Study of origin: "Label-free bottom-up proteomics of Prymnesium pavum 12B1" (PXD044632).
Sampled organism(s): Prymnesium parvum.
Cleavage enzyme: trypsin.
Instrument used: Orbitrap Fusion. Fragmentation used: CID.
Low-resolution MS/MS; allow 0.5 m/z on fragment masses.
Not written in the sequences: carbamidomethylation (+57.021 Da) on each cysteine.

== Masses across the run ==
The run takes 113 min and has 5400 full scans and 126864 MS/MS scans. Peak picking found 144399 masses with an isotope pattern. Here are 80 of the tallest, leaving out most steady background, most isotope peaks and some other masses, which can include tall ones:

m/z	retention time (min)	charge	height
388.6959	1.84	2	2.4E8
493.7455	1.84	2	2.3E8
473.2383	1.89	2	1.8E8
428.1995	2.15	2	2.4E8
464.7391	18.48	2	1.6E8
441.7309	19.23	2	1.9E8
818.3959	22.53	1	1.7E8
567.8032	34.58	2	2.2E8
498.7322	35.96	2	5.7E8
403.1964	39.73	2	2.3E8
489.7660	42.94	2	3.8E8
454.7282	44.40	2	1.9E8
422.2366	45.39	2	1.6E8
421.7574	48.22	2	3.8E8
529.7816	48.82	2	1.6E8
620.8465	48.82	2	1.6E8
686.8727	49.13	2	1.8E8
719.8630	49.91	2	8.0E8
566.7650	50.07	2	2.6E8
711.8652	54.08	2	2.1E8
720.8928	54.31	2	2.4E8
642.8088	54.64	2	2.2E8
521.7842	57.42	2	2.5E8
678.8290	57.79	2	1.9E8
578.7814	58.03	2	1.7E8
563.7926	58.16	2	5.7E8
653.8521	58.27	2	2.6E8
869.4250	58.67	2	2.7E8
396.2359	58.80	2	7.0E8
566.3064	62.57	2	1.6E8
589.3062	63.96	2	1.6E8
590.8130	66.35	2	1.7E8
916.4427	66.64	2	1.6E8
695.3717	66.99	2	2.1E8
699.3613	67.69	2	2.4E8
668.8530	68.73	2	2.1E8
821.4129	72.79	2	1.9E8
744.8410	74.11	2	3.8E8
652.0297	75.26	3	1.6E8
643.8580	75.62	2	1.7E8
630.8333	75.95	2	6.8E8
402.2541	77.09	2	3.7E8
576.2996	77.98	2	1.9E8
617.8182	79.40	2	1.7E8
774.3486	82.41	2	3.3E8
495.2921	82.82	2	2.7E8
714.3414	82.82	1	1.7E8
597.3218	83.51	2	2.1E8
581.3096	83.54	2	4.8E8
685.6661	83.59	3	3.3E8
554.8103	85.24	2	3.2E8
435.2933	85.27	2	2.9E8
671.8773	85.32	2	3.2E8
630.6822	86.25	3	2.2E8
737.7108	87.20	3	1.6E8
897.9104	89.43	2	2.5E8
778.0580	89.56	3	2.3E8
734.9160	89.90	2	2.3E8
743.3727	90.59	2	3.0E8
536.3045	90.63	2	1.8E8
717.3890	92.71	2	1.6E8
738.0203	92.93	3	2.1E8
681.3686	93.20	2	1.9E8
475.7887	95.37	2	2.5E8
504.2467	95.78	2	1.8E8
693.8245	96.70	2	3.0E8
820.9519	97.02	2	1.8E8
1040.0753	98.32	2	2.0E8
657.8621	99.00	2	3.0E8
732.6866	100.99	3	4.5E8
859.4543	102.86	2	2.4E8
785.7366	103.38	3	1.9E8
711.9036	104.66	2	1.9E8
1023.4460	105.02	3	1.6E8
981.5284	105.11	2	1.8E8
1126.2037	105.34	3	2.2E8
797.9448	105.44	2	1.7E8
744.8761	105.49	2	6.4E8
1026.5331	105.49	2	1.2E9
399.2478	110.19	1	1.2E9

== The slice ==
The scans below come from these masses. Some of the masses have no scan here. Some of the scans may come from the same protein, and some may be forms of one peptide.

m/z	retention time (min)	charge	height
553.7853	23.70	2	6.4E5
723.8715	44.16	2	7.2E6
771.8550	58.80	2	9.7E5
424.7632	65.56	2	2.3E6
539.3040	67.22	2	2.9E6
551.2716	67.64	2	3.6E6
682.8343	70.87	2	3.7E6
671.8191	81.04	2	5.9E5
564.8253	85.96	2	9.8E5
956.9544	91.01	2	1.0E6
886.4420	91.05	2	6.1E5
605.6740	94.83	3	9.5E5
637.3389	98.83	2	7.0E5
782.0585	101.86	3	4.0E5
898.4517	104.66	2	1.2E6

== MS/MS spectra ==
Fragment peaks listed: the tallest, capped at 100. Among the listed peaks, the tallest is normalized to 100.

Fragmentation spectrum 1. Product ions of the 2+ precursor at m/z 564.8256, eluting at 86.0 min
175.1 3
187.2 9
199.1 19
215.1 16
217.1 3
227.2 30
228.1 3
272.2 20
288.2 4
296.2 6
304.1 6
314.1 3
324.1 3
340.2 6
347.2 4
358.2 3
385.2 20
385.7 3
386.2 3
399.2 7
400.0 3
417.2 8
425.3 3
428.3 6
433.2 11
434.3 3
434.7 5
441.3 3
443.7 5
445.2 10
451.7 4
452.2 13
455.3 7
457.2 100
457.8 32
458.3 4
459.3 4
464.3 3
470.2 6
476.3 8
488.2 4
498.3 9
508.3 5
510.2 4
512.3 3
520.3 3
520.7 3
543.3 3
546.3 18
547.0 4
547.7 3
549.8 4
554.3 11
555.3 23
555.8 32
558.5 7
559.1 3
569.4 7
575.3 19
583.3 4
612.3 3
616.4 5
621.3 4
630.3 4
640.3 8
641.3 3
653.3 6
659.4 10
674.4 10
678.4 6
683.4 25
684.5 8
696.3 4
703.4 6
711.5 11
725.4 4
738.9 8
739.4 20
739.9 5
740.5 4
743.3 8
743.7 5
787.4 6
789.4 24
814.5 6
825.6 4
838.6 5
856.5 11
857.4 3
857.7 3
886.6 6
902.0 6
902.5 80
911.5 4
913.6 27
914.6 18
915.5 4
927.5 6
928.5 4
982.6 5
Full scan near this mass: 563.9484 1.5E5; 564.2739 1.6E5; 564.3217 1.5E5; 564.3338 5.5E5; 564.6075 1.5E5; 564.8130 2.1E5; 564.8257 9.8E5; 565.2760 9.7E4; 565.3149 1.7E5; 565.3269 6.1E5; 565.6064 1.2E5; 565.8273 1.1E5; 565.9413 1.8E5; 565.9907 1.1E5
Peak labels:
* 347.2 = y3
* 476.3 = y4
* 575.3 = y5
* 674.4 = y6
* 789.4 = y7
* 902.5 = y8
* 227.2 = b2
* 340.2 = b3
* 455.3 = b4
* 554.3 = b5
* 653.3 = b6
* 982.6 = b9
* 199.1 = a2
* 555.8 = prec-H2O^2
Best hit: LLLDVVEAEK - 99%

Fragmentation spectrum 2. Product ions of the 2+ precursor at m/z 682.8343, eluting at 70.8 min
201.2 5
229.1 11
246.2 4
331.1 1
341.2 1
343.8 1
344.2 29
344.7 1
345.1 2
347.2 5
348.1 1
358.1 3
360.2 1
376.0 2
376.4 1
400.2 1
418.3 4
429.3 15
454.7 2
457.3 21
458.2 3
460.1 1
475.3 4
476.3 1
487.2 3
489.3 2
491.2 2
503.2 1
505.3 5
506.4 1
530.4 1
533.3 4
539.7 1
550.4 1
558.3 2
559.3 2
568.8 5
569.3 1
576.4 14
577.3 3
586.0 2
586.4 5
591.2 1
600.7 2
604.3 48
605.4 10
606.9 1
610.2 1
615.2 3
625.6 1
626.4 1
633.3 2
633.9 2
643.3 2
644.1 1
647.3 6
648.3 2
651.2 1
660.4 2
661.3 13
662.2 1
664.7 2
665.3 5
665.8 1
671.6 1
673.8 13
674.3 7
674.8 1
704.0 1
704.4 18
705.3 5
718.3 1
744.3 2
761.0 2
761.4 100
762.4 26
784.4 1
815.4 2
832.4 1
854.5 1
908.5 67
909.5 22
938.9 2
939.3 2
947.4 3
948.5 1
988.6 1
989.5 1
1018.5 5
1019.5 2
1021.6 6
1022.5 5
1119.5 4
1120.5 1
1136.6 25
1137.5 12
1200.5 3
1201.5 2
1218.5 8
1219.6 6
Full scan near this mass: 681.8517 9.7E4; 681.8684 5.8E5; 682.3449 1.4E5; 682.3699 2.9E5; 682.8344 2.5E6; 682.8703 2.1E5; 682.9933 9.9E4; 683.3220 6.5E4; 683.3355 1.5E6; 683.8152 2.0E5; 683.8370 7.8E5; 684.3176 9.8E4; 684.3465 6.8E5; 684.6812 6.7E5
Peak labels:
* 246.2 = y2
* 347.2 = y3
* 418.3 = y4
* 533.3 = y5
* 647.3 = y6
* 704.4 = y7
* 761.4 = y8
* 908.5 = y9
* 1021.6 = y10
* 1136.6 = y11
* 568.8 = y11^2
* 229.1 = b2
* 344.2 = b3
* 457.3 = b4
* 604.3 = b5
* 661.3 = b6
* 947.4 = b9
* 1018.5 = b10
* 1218.5 = b12
* 586.4 = b5-H2O
* 643.3 = b6-H2O
* 1200.5 = b12-H2O
* 201.2 = a2
* 429.3 = a4
* 576.4 = a5
* 673.8 = prec-H2O^2
* 458.2 = b4+i
* 605.4 = b5+i
* 648.3 = y6+i
* 662.2 = b6+i
* 705.3 = y7+i
* 762.4 = y8+i
* 909.5 = y9+i
* 948.5 = b9+i
* 1019.5 = b10+i
* 1022.5 = y10+i
* 1137.5 = y11+i
* 1219.6 = b12+i
Best hit: VEDLFGGNDATVK - 99%

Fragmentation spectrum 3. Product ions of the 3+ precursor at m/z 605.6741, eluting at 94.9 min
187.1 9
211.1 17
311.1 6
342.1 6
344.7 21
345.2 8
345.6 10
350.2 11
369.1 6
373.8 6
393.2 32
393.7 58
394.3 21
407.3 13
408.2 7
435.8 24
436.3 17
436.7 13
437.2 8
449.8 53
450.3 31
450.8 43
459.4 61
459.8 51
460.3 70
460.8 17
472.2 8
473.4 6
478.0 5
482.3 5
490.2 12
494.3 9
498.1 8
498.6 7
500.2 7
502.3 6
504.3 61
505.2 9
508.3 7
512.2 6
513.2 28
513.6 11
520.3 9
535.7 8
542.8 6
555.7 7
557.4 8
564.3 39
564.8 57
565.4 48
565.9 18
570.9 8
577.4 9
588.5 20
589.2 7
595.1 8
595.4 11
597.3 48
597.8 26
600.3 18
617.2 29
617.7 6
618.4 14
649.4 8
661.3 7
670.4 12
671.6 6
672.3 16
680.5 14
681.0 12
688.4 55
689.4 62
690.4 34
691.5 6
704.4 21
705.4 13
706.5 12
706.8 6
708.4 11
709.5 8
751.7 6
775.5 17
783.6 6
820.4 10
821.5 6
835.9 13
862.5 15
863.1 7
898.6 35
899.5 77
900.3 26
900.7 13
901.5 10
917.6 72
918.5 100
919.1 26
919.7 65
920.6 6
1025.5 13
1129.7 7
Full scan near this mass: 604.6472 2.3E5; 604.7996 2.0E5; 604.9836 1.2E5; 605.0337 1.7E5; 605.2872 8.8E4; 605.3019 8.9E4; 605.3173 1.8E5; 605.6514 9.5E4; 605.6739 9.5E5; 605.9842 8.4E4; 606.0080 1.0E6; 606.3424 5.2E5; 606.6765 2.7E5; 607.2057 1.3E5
Peak labels:
* 407.3 = y3
* 520.3 = y4
* 820.4 = y7
* 917.6 = y8
* 459.4 = y8^2
* 564.8 = y10^2
* 617.2 = b5
* 688.4 = b6
* 344.7 = b6^2
* 393.7 = b7^2
* 898.6 = b8
* 449.8 = b8^2
* 498.6 = b9^2
* 502.3 = y4-H2O
* 436.3 = b4-H2O
* 670.4 = b6-H2O
* 671.6 = b6-H2O+i
* 821.5 = y7+i
Best hit: ERPAYAPLPNSVLFLK - 99%

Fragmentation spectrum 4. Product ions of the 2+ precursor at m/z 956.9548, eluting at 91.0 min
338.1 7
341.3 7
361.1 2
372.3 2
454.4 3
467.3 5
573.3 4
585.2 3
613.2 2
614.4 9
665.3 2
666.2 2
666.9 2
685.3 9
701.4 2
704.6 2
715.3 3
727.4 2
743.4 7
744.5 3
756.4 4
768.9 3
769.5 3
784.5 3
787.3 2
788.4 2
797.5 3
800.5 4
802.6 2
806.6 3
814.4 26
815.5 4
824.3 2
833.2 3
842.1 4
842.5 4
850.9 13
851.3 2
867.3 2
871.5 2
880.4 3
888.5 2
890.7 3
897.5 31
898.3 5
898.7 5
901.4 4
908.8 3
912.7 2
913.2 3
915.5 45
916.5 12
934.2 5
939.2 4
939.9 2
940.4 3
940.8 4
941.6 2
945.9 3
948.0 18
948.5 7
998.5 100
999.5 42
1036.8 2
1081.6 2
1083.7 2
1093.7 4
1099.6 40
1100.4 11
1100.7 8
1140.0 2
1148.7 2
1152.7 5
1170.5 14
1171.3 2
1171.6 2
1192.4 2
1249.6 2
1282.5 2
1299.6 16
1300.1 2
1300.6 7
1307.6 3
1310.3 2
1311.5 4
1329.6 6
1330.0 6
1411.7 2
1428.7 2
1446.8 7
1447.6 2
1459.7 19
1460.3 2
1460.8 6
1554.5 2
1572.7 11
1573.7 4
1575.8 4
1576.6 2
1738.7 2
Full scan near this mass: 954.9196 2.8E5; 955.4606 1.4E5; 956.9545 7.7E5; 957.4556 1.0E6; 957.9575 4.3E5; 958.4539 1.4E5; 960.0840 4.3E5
Peak labels:
* 338.1 = y2
* 467.3 = y3
* 685.3 = y5
* 800.5 = y6
* 901.4 = y7
* 998.5 = y8
* 1099.6 = y9
* 1170.5 = y10
* 1299.6 = y11
* 1459.7 = y12
* 1572.7 = y13
* 850.9 = y14^2
* 341.3 = b3
* 454.4 = b4
* 743.4 = b6
* 814.4 = b7
* 915.5 = b8
* 1446.8 = b13
* 1575.8 = b14
* 1738.7 = b15
* 1081.6 = y9-H2O
* 797.5 = b7-NH3
* 897.5 = b8-H2O
* 1428.7 = b13-H2O
* 715.3 = a6
* 614.4 = b5 or y4
* 948.0 = prec-H2O^2
* 744.5 = b6+i
* 815.5 = b7+i
* 898.3 = b8-H2O+i
* 916.5 = b8+i
* 999.5 = y8+i
* 1171.3 = y10+i
* 1447.6 = b13+i
* 1573.7 = y13+i
* 1576.6 = b14+i
Best hit: VIQICEATPTDAFEYR - 99%

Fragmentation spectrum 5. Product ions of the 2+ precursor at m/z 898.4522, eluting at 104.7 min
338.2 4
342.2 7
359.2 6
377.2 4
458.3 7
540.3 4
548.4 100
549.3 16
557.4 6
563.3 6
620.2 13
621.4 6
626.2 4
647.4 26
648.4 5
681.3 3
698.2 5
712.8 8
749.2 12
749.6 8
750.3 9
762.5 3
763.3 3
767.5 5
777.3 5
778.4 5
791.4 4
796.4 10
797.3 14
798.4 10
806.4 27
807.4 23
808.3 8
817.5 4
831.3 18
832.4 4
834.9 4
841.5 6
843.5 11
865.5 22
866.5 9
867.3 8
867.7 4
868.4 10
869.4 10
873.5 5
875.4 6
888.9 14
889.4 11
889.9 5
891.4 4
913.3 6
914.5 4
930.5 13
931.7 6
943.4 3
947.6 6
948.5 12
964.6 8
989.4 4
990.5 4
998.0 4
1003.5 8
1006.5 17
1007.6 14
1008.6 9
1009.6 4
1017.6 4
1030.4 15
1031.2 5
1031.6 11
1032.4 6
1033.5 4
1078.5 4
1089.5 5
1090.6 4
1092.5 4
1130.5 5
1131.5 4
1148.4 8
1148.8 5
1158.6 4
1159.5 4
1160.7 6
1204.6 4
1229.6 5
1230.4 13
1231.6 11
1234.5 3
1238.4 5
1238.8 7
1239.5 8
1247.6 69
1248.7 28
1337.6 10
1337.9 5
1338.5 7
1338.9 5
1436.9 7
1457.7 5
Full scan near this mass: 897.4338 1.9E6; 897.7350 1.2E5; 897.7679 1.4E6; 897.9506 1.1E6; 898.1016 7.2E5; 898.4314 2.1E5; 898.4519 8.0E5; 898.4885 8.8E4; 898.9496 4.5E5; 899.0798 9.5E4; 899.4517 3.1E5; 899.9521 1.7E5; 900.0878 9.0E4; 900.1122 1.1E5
Peak labels:
* 338.2 = y2
* 548.4 = y4
* 647.4 = y5
* 865.5 = y7
* 964.6 = y8
* 1337.6 = y11
* 359.2 = b3
* 458.3 = b4
* 557.4 = b5
* 831.3 = b7
* 930.5 = b8
* 1017.6 = b9
* 1247.6 = b11
* 1457.7 = b13
* 947.6 = y8-NH3
* 342.2 = b3-NH3
* 540.3 = b5-NH3
* 1130.5 = b10-H2O
* 1229.6 = b11-H2O
* 888.9 = prec-H2O^2
* 549.3 = y4+i
* 648.4 = y5+i
* 832.4 = b7+i
* 866.5 = y7+i
* 931.7 = b8+i
* 1248.7 = b11+i
Best hit: NPFVVCNVSMVPIYR selected as M+1 - 99%

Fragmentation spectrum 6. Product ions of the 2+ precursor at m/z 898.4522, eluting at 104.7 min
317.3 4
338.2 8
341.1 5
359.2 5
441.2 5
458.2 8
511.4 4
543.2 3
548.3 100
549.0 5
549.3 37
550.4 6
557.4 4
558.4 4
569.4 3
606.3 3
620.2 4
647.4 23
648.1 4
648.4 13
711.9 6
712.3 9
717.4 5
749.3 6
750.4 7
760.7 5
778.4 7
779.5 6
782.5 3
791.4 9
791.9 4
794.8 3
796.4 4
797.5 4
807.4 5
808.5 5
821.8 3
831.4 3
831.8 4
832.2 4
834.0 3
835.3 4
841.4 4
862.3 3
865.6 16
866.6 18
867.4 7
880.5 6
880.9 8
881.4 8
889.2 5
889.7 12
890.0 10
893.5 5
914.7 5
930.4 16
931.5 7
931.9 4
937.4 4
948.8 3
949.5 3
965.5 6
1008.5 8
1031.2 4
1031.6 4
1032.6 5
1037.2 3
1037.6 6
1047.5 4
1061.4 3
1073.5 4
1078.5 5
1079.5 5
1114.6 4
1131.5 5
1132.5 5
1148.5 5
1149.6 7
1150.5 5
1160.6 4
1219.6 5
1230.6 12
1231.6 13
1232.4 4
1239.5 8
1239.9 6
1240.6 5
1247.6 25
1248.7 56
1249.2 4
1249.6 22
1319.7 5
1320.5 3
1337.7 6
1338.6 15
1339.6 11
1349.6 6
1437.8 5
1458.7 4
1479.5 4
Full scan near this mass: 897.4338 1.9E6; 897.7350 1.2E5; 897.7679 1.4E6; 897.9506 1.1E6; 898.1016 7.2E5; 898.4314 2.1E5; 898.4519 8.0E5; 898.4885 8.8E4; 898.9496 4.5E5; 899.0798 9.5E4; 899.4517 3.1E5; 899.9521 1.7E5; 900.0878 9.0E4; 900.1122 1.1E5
Peak labels:
* 338.2 = y2
* 548.3 = y4
* 647.4 = y5
* 778.4 = y6
* 865.6 = y7
* 1079.5 = y9
* 1239.5 = y10
* 1338.6 = y11
* 1437.8 = y12
* 359.2 = b3
* 458.2 = b4
* 557.4 = b5
* 717.4 = b6
* 931.5 = b8
* 1149.6 = b10
* 1248.7 = b11
* 1458.7 = b13
* 341.1 = b3-H2O
* 441.2 = b4-NH3
* 1131.5 = b10-H2O
* 1132.5 = b10-NH3
* 1230.6 = b11-H2O
* 1231.6 = b11-NH3
* 889.7 = prec-H2O^2
* 1150.5 = b10+i
* 1232.4 = b11-NH3+i
* 1339.6 = y11+i
Best hit: NPFVVCN[Deamidated]VSMVPIYR - 85%; something else - 15%

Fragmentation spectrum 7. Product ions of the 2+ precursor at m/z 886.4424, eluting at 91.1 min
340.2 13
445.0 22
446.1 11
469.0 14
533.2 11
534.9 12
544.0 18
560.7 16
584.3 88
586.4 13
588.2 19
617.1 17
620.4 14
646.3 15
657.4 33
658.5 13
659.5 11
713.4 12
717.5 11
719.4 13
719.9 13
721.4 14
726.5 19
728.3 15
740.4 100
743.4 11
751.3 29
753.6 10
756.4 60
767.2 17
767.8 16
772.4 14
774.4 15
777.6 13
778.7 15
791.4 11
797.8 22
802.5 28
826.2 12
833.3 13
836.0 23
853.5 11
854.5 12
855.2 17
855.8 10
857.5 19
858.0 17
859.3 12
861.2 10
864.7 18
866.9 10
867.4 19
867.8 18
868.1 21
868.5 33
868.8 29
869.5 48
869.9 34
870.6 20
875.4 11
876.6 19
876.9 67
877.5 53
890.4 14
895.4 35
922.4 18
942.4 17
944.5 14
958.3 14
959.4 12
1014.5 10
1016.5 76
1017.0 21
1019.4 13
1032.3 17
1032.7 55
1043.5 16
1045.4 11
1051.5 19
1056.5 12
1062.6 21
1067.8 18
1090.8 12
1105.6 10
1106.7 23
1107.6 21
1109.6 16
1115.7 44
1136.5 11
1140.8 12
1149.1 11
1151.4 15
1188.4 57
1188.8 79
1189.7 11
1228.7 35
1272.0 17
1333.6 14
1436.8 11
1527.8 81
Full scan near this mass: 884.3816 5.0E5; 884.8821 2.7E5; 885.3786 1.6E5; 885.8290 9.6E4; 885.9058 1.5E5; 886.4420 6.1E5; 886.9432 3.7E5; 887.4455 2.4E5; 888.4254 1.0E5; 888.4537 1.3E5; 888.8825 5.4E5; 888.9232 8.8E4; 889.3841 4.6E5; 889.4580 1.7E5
Peak labels:
* 584.3 = y5
* 740.4 = y6
* 869.5 = y7
* 1016.5 = y8
* 1115.7 = y9
* 1228.7 = y10
* 836.0 = y14^2
* 657.4 = b6
* 756.4 = b7
* 1032.7 = b9
* 1527.8 = b13
* 1014.5 = b9-H2O
* 876.9 = prec-H2O^2
* 658.5 = b6+i
Best hit: TDEVVLVFERPNQPE - 99%

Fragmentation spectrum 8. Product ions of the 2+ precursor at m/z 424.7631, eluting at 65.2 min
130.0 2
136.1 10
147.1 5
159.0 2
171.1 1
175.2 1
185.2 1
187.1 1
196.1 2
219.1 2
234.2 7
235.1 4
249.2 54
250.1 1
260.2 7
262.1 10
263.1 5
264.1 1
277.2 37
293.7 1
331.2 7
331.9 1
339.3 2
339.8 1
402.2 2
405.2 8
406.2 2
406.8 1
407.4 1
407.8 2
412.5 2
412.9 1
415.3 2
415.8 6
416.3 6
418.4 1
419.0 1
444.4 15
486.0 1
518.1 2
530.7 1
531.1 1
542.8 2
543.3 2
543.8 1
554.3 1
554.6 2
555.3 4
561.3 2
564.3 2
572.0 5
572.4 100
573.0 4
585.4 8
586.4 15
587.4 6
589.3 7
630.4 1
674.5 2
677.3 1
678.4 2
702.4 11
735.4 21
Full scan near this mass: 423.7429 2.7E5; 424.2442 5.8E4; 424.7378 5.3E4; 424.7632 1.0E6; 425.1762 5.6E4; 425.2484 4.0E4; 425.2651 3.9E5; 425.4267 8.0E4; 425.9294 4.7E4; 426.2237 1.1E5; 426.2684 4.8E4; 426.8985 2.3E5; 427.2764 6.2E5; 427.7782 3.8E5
Peak labels:
* 147.1 = y1
* 260.2 = y2
* 331.2 = y3
* 444.4 = y4
* 572.4 = y5
* 735.4 = y6
* 277.2 = b2
* 405.2 = b3
* 589.3 = b5
* 702.4 = b6
* 130.0 = y1-NH3
* 555.3 = y5-NH3
* 249.2 = a2
* 415.8 = prec-H2O^2
* 136.1 = immonium Y
* 406.2 = b3+i
Best hit: LYQLAIK - 99%

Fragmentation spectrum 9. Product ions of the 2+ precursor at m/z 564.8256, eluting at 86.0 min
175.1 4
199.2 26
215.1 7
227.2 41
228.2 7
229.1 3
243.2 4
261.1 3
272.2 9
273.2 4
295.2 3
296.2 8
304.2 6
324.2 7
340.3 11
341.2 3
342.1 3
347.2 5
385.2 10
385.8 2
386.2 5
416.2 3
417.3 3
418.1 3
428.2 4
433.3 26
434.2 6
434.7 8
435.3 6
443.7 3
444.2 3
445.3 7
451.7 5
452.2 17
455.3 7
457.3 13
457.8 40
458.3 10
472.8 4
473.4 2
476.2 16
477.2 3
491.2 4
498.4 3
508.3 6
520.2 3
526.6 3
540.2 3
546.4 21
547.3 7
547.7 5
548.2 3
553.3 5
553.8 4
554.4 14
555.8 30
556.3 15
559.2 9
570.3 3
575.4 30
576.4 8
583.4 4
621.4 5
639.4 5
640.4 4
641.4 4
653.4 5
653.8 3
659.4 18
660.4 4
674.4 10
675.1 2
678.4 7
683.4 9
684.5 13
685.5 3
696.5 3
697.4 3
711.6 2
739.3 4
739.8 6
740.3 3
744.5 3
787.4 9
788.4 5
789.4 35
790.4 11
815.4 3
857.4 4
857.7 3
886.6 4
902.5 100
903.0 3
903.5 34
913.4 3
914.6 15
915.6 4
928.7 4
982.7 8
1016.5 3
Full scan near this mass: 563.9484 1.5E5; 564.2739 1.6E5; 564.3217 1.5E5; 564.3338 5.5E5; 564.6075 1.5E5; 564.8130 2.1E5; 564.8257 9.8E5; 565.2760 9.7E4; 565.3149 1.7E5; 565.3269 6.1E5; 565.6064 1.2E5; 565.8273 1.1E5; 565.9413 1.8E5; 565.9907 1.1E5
Same precursor as scan 1 and at about the same time. Shared peaks include scan 1's b5, b6, y3, y4, y5, y6, y7 and y8.
Peak labels:
* 347.2 = y3
* 476.2 = y4
* 575.4 = y5
* 674.4 = y6
* 789.4 = y7
* 902.5 = y8
* 452.2 = y8^2
* 227.2 = b2
* 340.3 = b3
* 455.3 = b4
* 554.4 = b5
* 653.4 = b6
* 199.2 = a2
* 555.8 = prec-H2O^2
* 477.2 = y4+i
* 576.4 = y5+i
* 790.4 = y7+i
Best hit: LLLDVVEAEK - 99%

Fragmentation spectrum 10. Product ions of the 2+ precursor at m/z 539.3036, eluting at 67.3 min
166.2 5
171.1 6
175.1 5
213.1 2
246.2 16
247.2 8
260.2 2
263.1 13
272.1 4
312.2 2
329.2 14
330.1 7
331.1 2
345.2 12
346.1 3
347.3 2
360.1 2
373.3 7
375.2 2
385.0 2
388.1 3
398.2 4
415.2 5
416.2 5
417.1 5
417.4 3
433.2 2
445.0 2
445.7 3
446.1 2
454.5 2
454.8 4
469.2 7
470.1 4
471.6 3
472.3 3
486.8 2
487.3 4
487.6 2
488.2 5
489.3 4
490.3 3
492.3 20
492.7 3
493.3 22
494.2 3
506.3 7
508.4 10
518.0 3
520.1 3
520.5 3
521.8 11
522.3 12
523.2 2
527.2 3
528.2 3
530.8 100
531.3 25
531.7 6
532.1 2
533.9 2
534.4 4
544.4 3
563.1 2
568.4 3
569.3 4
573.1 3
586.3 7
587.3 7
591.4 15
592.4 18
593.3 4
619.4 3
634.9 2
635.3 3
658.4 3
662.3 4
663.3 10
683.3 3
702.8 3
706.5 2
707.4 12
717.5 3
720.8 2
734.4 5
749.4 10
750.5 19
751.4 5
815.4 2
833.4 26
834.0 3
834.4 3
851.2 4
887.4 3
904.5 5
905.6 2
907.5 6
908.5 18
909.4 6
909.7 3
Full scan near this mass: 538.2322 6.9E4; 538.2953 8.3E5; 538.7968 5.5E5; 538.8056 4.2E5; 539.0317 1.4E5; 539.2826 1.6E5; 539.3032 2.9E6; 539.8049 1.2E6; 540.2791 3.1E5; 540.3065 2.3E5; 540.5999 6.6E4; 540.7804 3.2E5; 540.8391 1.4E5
Peak labels:
* 175.1 = y1
* 246.2 = y2
* 345.2 = y3
* 492.3 = y4
* 591.4 = y5
* 662.3 = y6
* 749.4 = y7
* 907.5 = y9
* 171.1 = b2
* 329.2 = b4
* 416.2 = b5
* 487.3 = b6
* 586.3 = b7
* 833.4 = y8-NH3
* 398.2 = b5-H2O
* 469.2 = b6-H2O
Best hit: GLGTSAVFVAR - 99%

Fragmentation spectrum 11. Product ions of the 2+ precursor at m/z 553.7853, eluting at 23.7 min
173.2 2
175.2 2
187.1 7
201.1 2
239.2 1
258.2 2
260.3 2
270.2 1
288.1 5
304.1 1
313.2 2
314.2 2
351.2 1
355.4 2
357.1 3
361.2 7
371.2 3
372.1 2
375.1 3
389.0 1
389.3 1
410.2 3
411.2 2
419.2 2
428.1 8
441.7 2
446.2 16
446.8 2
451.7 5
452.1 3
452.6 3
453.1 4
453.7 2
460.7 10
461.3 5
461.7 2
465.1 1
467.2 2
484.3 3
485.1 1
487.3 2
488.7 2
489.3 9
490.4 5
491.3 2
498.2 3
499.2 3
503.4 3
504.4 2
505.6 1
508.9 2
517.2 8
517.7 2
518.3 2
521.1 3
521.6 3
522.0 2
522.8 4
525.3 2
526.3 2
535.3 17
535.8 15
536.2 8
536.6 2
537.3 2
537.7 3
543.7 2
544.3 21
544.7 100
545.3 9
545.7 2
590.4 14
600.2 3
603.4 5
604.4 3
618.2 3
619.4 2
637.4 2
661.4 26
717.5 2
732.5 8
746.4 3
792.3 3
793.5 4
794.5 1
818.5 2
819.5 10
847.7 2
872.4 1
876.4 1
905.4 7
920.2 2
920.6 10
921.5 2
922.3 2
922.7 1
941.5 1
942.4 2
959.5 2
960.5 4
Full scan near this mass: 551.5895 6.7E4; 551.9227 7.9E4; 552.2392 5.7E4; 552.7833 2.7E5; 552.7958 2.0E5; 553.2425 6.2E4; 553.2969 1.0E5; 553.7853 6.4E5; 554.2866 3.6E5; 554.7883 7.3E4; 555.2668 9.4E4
Peak labels:
* 361.2 = y3
* 489.3 = y4
* 590.4 = y5
* 661.4 = y6
* 732.5 = y7
* 819.5 = y8
* 920.6 = y9
* 460.7 = y9^2
* 525.3 = y10^2
* 187.1 = b2
* 288.1 = b3
* 375.1 = b4
* 446.2 = b5
* 517.2 = b6
* 618.2 = b7
* 746.4 = b8
* 960.5 = b10
* 357.1 = b4-H2O
* 428.1 = b5-H2O
* 499.2 = b6-H2O
* 600.2 = b7-H2O
* 942.4 = b10-H2O
* 544.7 = prec-H2O^2
* 921.5 = y9+i
Best hit: GETSAATQTLK - 99%

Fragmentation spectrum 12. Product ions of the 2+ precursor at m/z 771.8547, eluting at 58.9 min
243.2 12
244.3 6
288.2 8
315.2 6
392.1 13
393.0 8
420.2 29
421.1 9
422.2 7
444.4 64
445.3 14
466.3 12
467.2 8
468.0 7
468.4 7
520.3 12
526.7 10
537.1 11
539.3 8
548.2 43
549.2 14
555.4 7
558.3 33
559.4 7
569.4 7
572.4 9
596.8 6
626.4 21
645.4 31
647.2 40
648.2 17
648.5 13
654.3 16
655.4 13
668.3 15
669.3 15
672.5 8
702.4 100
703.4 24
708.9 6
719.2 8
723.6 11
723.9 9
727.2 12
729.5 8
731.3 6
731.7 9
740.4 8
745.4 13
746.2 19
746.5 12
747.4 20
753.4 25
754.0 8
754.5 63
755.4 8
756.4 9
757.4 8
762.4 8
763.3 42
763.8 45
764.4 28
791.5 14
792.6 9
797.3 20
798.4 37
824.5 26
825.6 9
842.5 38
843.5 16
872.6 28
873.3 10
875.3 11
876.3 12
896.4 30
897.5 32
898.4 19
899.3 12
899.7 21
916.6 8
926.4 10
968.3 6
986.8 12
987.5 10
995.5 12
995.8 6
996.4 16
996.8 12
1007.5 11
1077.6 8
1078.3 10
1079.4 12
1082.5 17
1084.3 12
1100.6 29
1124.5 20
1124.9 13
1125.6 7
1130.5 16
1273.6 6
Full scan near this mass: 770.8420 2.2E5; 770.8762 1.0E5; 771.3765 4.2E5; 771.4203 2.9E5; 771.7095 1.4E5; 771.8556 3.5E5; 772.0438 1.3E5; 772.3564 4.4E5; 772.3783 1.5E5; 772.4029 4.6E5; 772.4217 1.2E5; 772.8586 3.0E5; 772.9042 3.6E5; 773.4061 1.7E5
Peak labels:
* 466.3 = y3
* 537.1 = y4
* 668.3 = y5
* 797.3 = y6
* 896.4 = y7
* 995.5 = y8
* 420.2 = b4
* 548.2 = b5
* 647.2 = b6
* 1077.6 = b10
* 392.1 = a4
* 520.3 = a5 or y4-NH3
* 763.3 = prec-H2O^2
* 763.8 = prec-NH3^2
* 421.1 = b4+i
* 549.2 = b5+i
* 648.2 = b6+i
Best hit: [Gln->pyro-Glu]-QGNHQVVEMAYQR - 90%

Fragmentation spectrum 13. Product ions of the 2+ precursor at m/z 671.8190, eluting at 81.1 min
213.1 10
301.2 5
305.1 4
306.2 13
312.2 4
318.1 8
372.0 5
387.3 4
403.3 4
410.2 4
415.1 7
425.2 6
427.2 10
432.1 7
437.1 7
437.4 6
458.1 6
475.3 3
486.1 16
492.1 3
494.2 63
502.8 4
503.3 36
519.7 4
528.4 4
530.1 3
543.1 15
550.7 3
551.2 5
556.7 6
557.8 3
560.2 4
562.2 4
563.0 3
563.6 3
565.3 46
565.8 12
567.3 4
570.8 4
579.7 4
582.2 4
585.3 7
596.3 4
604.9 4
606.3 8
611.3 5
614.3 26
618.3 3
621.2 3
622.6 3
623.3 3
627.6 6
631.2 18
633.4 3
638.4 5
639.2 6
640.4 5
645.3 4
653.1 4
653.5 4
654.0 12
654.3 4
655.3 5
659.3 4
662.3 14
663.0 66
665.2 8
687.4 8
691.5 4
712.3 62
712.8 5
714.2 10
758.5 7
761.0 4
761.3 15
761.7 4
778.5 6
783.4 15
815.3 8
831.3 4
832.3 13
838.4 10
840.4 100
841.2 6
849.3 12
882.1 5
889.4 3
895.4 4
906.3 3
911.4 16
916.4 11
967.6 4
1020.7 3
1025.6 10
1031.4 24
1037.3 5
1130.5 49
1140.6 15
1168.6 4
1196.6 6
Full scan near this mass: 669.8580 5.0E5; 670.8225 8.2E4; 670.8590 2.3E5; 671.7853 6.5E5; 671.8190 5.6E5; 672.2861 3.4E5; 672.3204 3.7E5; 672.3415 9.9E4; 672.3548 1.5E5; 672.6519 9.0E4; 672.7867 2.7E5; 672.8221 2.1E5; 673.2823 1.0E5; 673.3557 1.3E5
Peak labels:
* 425.2 = y3
* 585.3 = y4
* 714.2 = y5
* 815.3 = y6
* 916.4 = y7
* 1031.4 = y8
* 1130.5 = y9
* 565.8 = y9^2
* 213.1 = b2
* 312.2 = b3
* 427.2 = b4
* 528.4 = b5
* 758.5 = b7
* 1196.6 = b10
* 567.3 = y4-H2O
* 611.3 = b6-H2O
* 663.0 = prec-H2O^2
Best hit: LVVDTTECMFK - 99%

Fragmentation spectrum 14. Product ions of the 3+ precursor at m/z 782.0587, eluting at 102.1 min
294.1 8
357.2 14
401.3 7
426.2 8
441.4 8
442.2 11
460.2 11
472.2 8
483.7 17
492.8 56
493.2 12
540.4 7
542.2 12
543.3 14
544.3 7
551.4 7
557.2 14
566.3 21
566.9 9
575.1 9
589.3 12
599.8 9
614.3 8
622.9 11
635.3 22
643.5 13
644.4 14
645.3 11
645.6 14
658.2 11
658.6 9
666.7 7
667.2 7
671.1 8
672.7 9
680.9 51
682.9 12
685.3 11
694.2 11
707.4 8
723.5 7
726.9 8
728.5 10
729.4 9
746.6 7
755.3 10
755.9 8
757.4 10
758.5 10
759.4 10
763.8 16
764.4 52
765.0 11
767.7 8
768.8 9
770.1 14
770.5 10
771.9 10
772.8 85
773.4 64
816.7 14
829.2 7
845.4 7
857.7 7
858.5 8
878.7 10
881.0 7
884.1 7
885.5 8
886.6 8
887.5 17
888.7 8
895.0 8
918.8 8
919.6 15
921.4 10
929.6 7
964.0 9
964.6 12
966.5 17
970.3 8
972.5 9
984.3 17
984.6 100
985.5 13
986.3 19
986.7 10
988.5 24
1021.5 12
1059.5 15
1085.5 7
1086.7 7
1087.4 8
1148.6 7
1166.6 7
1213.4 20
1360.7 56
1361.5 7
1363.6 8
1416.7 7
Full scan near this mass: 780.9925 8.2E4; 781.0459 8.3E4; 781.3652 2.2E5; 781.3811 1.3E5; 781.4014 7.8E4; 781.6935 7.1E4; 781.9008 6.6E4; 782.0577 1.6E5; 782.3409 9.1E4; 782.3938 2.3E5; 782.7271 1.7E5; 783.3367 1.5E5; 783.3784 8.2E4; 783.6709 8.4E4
Peak labels:
* 401.3 = y3
* 658.6 = y6
* 759.4 = y7
* 816.7 = y8
* 887.5 = y9
* 984.6 = y10
* 492.8 = y10^2
* 566.3 = y11^2
* 622.9 = y12^2
* 426.2 = b4
* 1213.4 = b11
* 1360.7 = b12
* 680.9 = b12^2
* 972.5 = b19^2
* 1085.5 = b21^2
* 755.9 = b14-H2O^2
* 888.7 = y9+i
* 985.5 = y10+i
* 1361.5 = b12+i
Best hit: CAPPHASTDYLFPAGTGSLLLR - 90%

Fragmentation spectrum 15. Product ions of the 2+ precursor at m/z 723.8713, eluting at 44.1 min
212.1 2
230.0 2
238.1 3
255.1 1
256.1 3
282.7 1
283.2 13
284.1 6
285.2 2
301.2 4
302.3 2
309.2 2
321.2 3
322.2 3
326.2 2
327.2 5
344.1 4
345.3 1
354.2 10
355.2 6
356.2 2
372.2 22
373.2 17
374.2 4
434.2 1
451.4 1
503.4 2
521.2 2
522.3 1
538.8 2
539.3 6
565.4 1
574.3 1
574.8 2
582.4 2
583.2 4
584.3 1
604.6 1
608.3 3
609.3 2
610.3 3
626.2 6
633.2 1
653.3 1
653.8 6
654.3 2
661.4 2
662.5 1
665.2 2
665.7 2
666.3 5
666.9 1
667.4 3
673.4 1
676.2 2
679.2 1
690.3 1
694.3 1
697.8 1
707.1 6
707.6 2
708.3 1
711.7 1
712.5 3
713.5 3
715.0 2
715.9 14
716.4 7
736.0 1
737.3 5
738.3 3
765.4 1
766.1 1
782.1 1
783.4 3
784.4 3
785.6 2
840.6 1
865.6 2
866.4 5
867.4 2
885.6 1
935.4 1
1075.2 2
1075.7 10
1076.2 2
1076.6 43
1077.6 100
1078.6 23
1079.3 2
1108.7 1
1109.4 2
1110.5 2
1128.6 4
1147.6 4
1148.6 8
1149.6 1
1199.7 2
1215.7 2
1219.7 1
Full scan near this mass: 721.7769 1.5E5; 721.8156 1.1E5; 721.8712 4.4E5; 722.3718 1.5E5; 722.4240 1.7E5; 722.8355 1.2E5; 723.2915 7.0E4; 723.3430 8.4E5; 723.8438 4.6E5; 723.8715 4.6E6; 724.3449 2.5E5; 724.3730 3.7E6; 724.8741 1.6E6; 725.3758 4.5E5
Peak labels:
* 321.2 = y3
* 608.3 = y6
* 665.2 = y7
* 1075.7 = y11
* 230.0 = b3
* 301.2 = b4
* 372.2 = b5
* 1128.6 = y12-H2O
* 212.1 = b3-H2O
* 283.2 = b4-H2O
* 354.2 = b5-H2O
* 344.1 = a5
Best hit: AASAAPIEAGSSISSK - 99%

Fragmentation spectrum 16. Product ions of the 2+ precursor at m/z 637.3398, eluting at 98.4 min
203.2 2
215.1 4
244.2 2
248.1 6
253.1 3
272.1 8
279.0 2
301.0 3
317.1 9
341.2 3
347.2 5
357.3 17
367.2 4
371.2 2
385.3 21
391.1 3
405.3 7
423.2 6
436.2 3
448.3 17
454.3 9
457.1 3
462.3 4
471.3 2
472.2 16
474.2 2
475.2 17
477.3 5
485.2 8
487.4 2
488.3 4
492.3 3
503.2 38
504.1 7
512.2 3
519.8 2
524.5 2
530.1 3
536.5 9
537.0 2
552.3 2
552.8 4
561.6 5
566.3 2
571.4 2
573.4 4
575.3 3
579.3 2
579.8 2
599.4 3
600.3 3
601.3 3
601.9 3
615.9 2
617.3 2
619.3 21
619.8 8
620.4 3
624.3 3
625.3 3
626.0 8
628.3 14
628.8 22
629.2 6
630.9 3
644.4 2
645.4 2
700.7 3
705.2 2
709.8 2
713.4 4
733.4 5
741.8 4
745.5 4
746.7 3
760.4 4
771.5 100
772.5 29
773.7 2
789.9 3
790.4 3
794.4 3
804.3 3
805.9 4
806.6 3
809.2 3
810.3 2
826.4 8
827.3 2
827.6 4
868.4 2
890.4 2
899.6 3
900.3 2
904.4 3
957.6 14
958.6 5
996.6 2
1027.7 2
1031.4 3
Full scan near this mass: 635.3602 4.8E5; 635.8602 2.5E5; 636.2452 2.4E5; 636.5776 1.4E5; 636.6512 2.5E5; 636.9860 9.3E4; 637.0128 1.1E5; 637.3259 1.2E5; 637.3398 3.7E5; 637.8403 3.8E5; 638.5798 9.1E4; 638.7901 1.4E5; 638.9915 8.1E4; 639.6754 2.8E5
Peak labels:
* 248.1 = y2
* 347.2 = y3
* 448.3 = y4
* 771.5 = y7
* 957.6 = y8
* 536.5 = y9^2
* 317.1 = b3
* 503.2 = b4
* 826.4 = b7
* 485.2 = b4-H2O
* 475.2 = a4
* 628.3 = prec-H2O^2
* 504.1 = b4+i
* 772.5 = y7+i
* 827.3 = b7+i
* 958.6 = y8+i
Best hit: DSNWPLLTVTK - 99%

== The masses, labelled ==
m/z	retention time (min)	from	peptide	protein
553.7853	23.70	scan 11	GETSAATQTLK	Coiled-coil domain-containing protein 40 (A0AB34IAQ2)
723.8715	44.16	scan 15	AASAAPIEAGSSISSK	Coatomer subunit alpha (A0AB34JGL1)
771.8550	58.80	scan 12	[Gln->pyro-Glu]-QGNHQVVEMAYQR	Coatomer subunit alpha (A0AB34JGL1)
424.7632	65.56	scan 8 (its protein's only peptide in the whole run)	LYQLAIK	phosphatidate cytidylyltransferase (A0AB34IM91) (rests on one peptide)
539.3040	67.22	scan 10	GLGTSAVFVAR	Coatomer subunit alpha (A0AB34JGL1)
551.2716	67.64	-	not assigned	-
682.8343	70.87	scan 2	VEDLFGGNDATVK	Coatomer subunit alpha (A0AB34JGL1)
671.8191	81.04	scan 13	LVVDTTECMFK	Coatomer subunit alpha (A0AB34JGL1)
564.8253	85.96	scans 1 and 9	LLLDVVEAEK	Coiled-coil domain-containing protein 40 (A0AB34IAQ2)
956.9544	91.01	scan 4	VIQICEATPTDAFEYR	Coatomer subunit alpha (A0AB34JGL1)
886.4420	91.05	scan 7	TDEVVLVFERPNQPE	Photosystem II reaction center Psb28 protein (A0AB34K9T3)
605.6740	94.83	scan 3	ERPAYAPLPNSVLFLK	Coatomer subunit alpha (A0AB34JGL1)
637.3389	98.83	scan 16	DSNWPLLTVTK	Coatomer subunit alpha (A0AB34JGL1)
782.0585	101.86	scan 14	CAPPHASTDYLFPAGTGSLLLR	Coatomer subunit alpha (A0AB34JGL1)
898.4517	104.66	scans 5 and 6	NPFVVCNVSMVPIYR selected as M+1	Coatomer subunit alpha (A0AB34JGL1)

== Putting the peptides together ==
- Scans 1, 9 and 11: 2 peptides of Coiled-coil domain-containing protein 40 (AB1Y20_016638, A0AB34IAQ2). These scans cover residues 193-203 and 625-634 of its 865 residues.
- Scans 2, 3, 4, 5, 6, 10, 12, 13, 14, 15 and 16: 10 peptides of Coatomer subunit alpha (AB1Y20_023311, A0AB34JGL1). These scans cover residues 214-229, 239-251, 375-390, 466-476, 501-522, 646-656, 740-752, 861-871, 1184-1199 and 1204-1218 of its 1264 residues.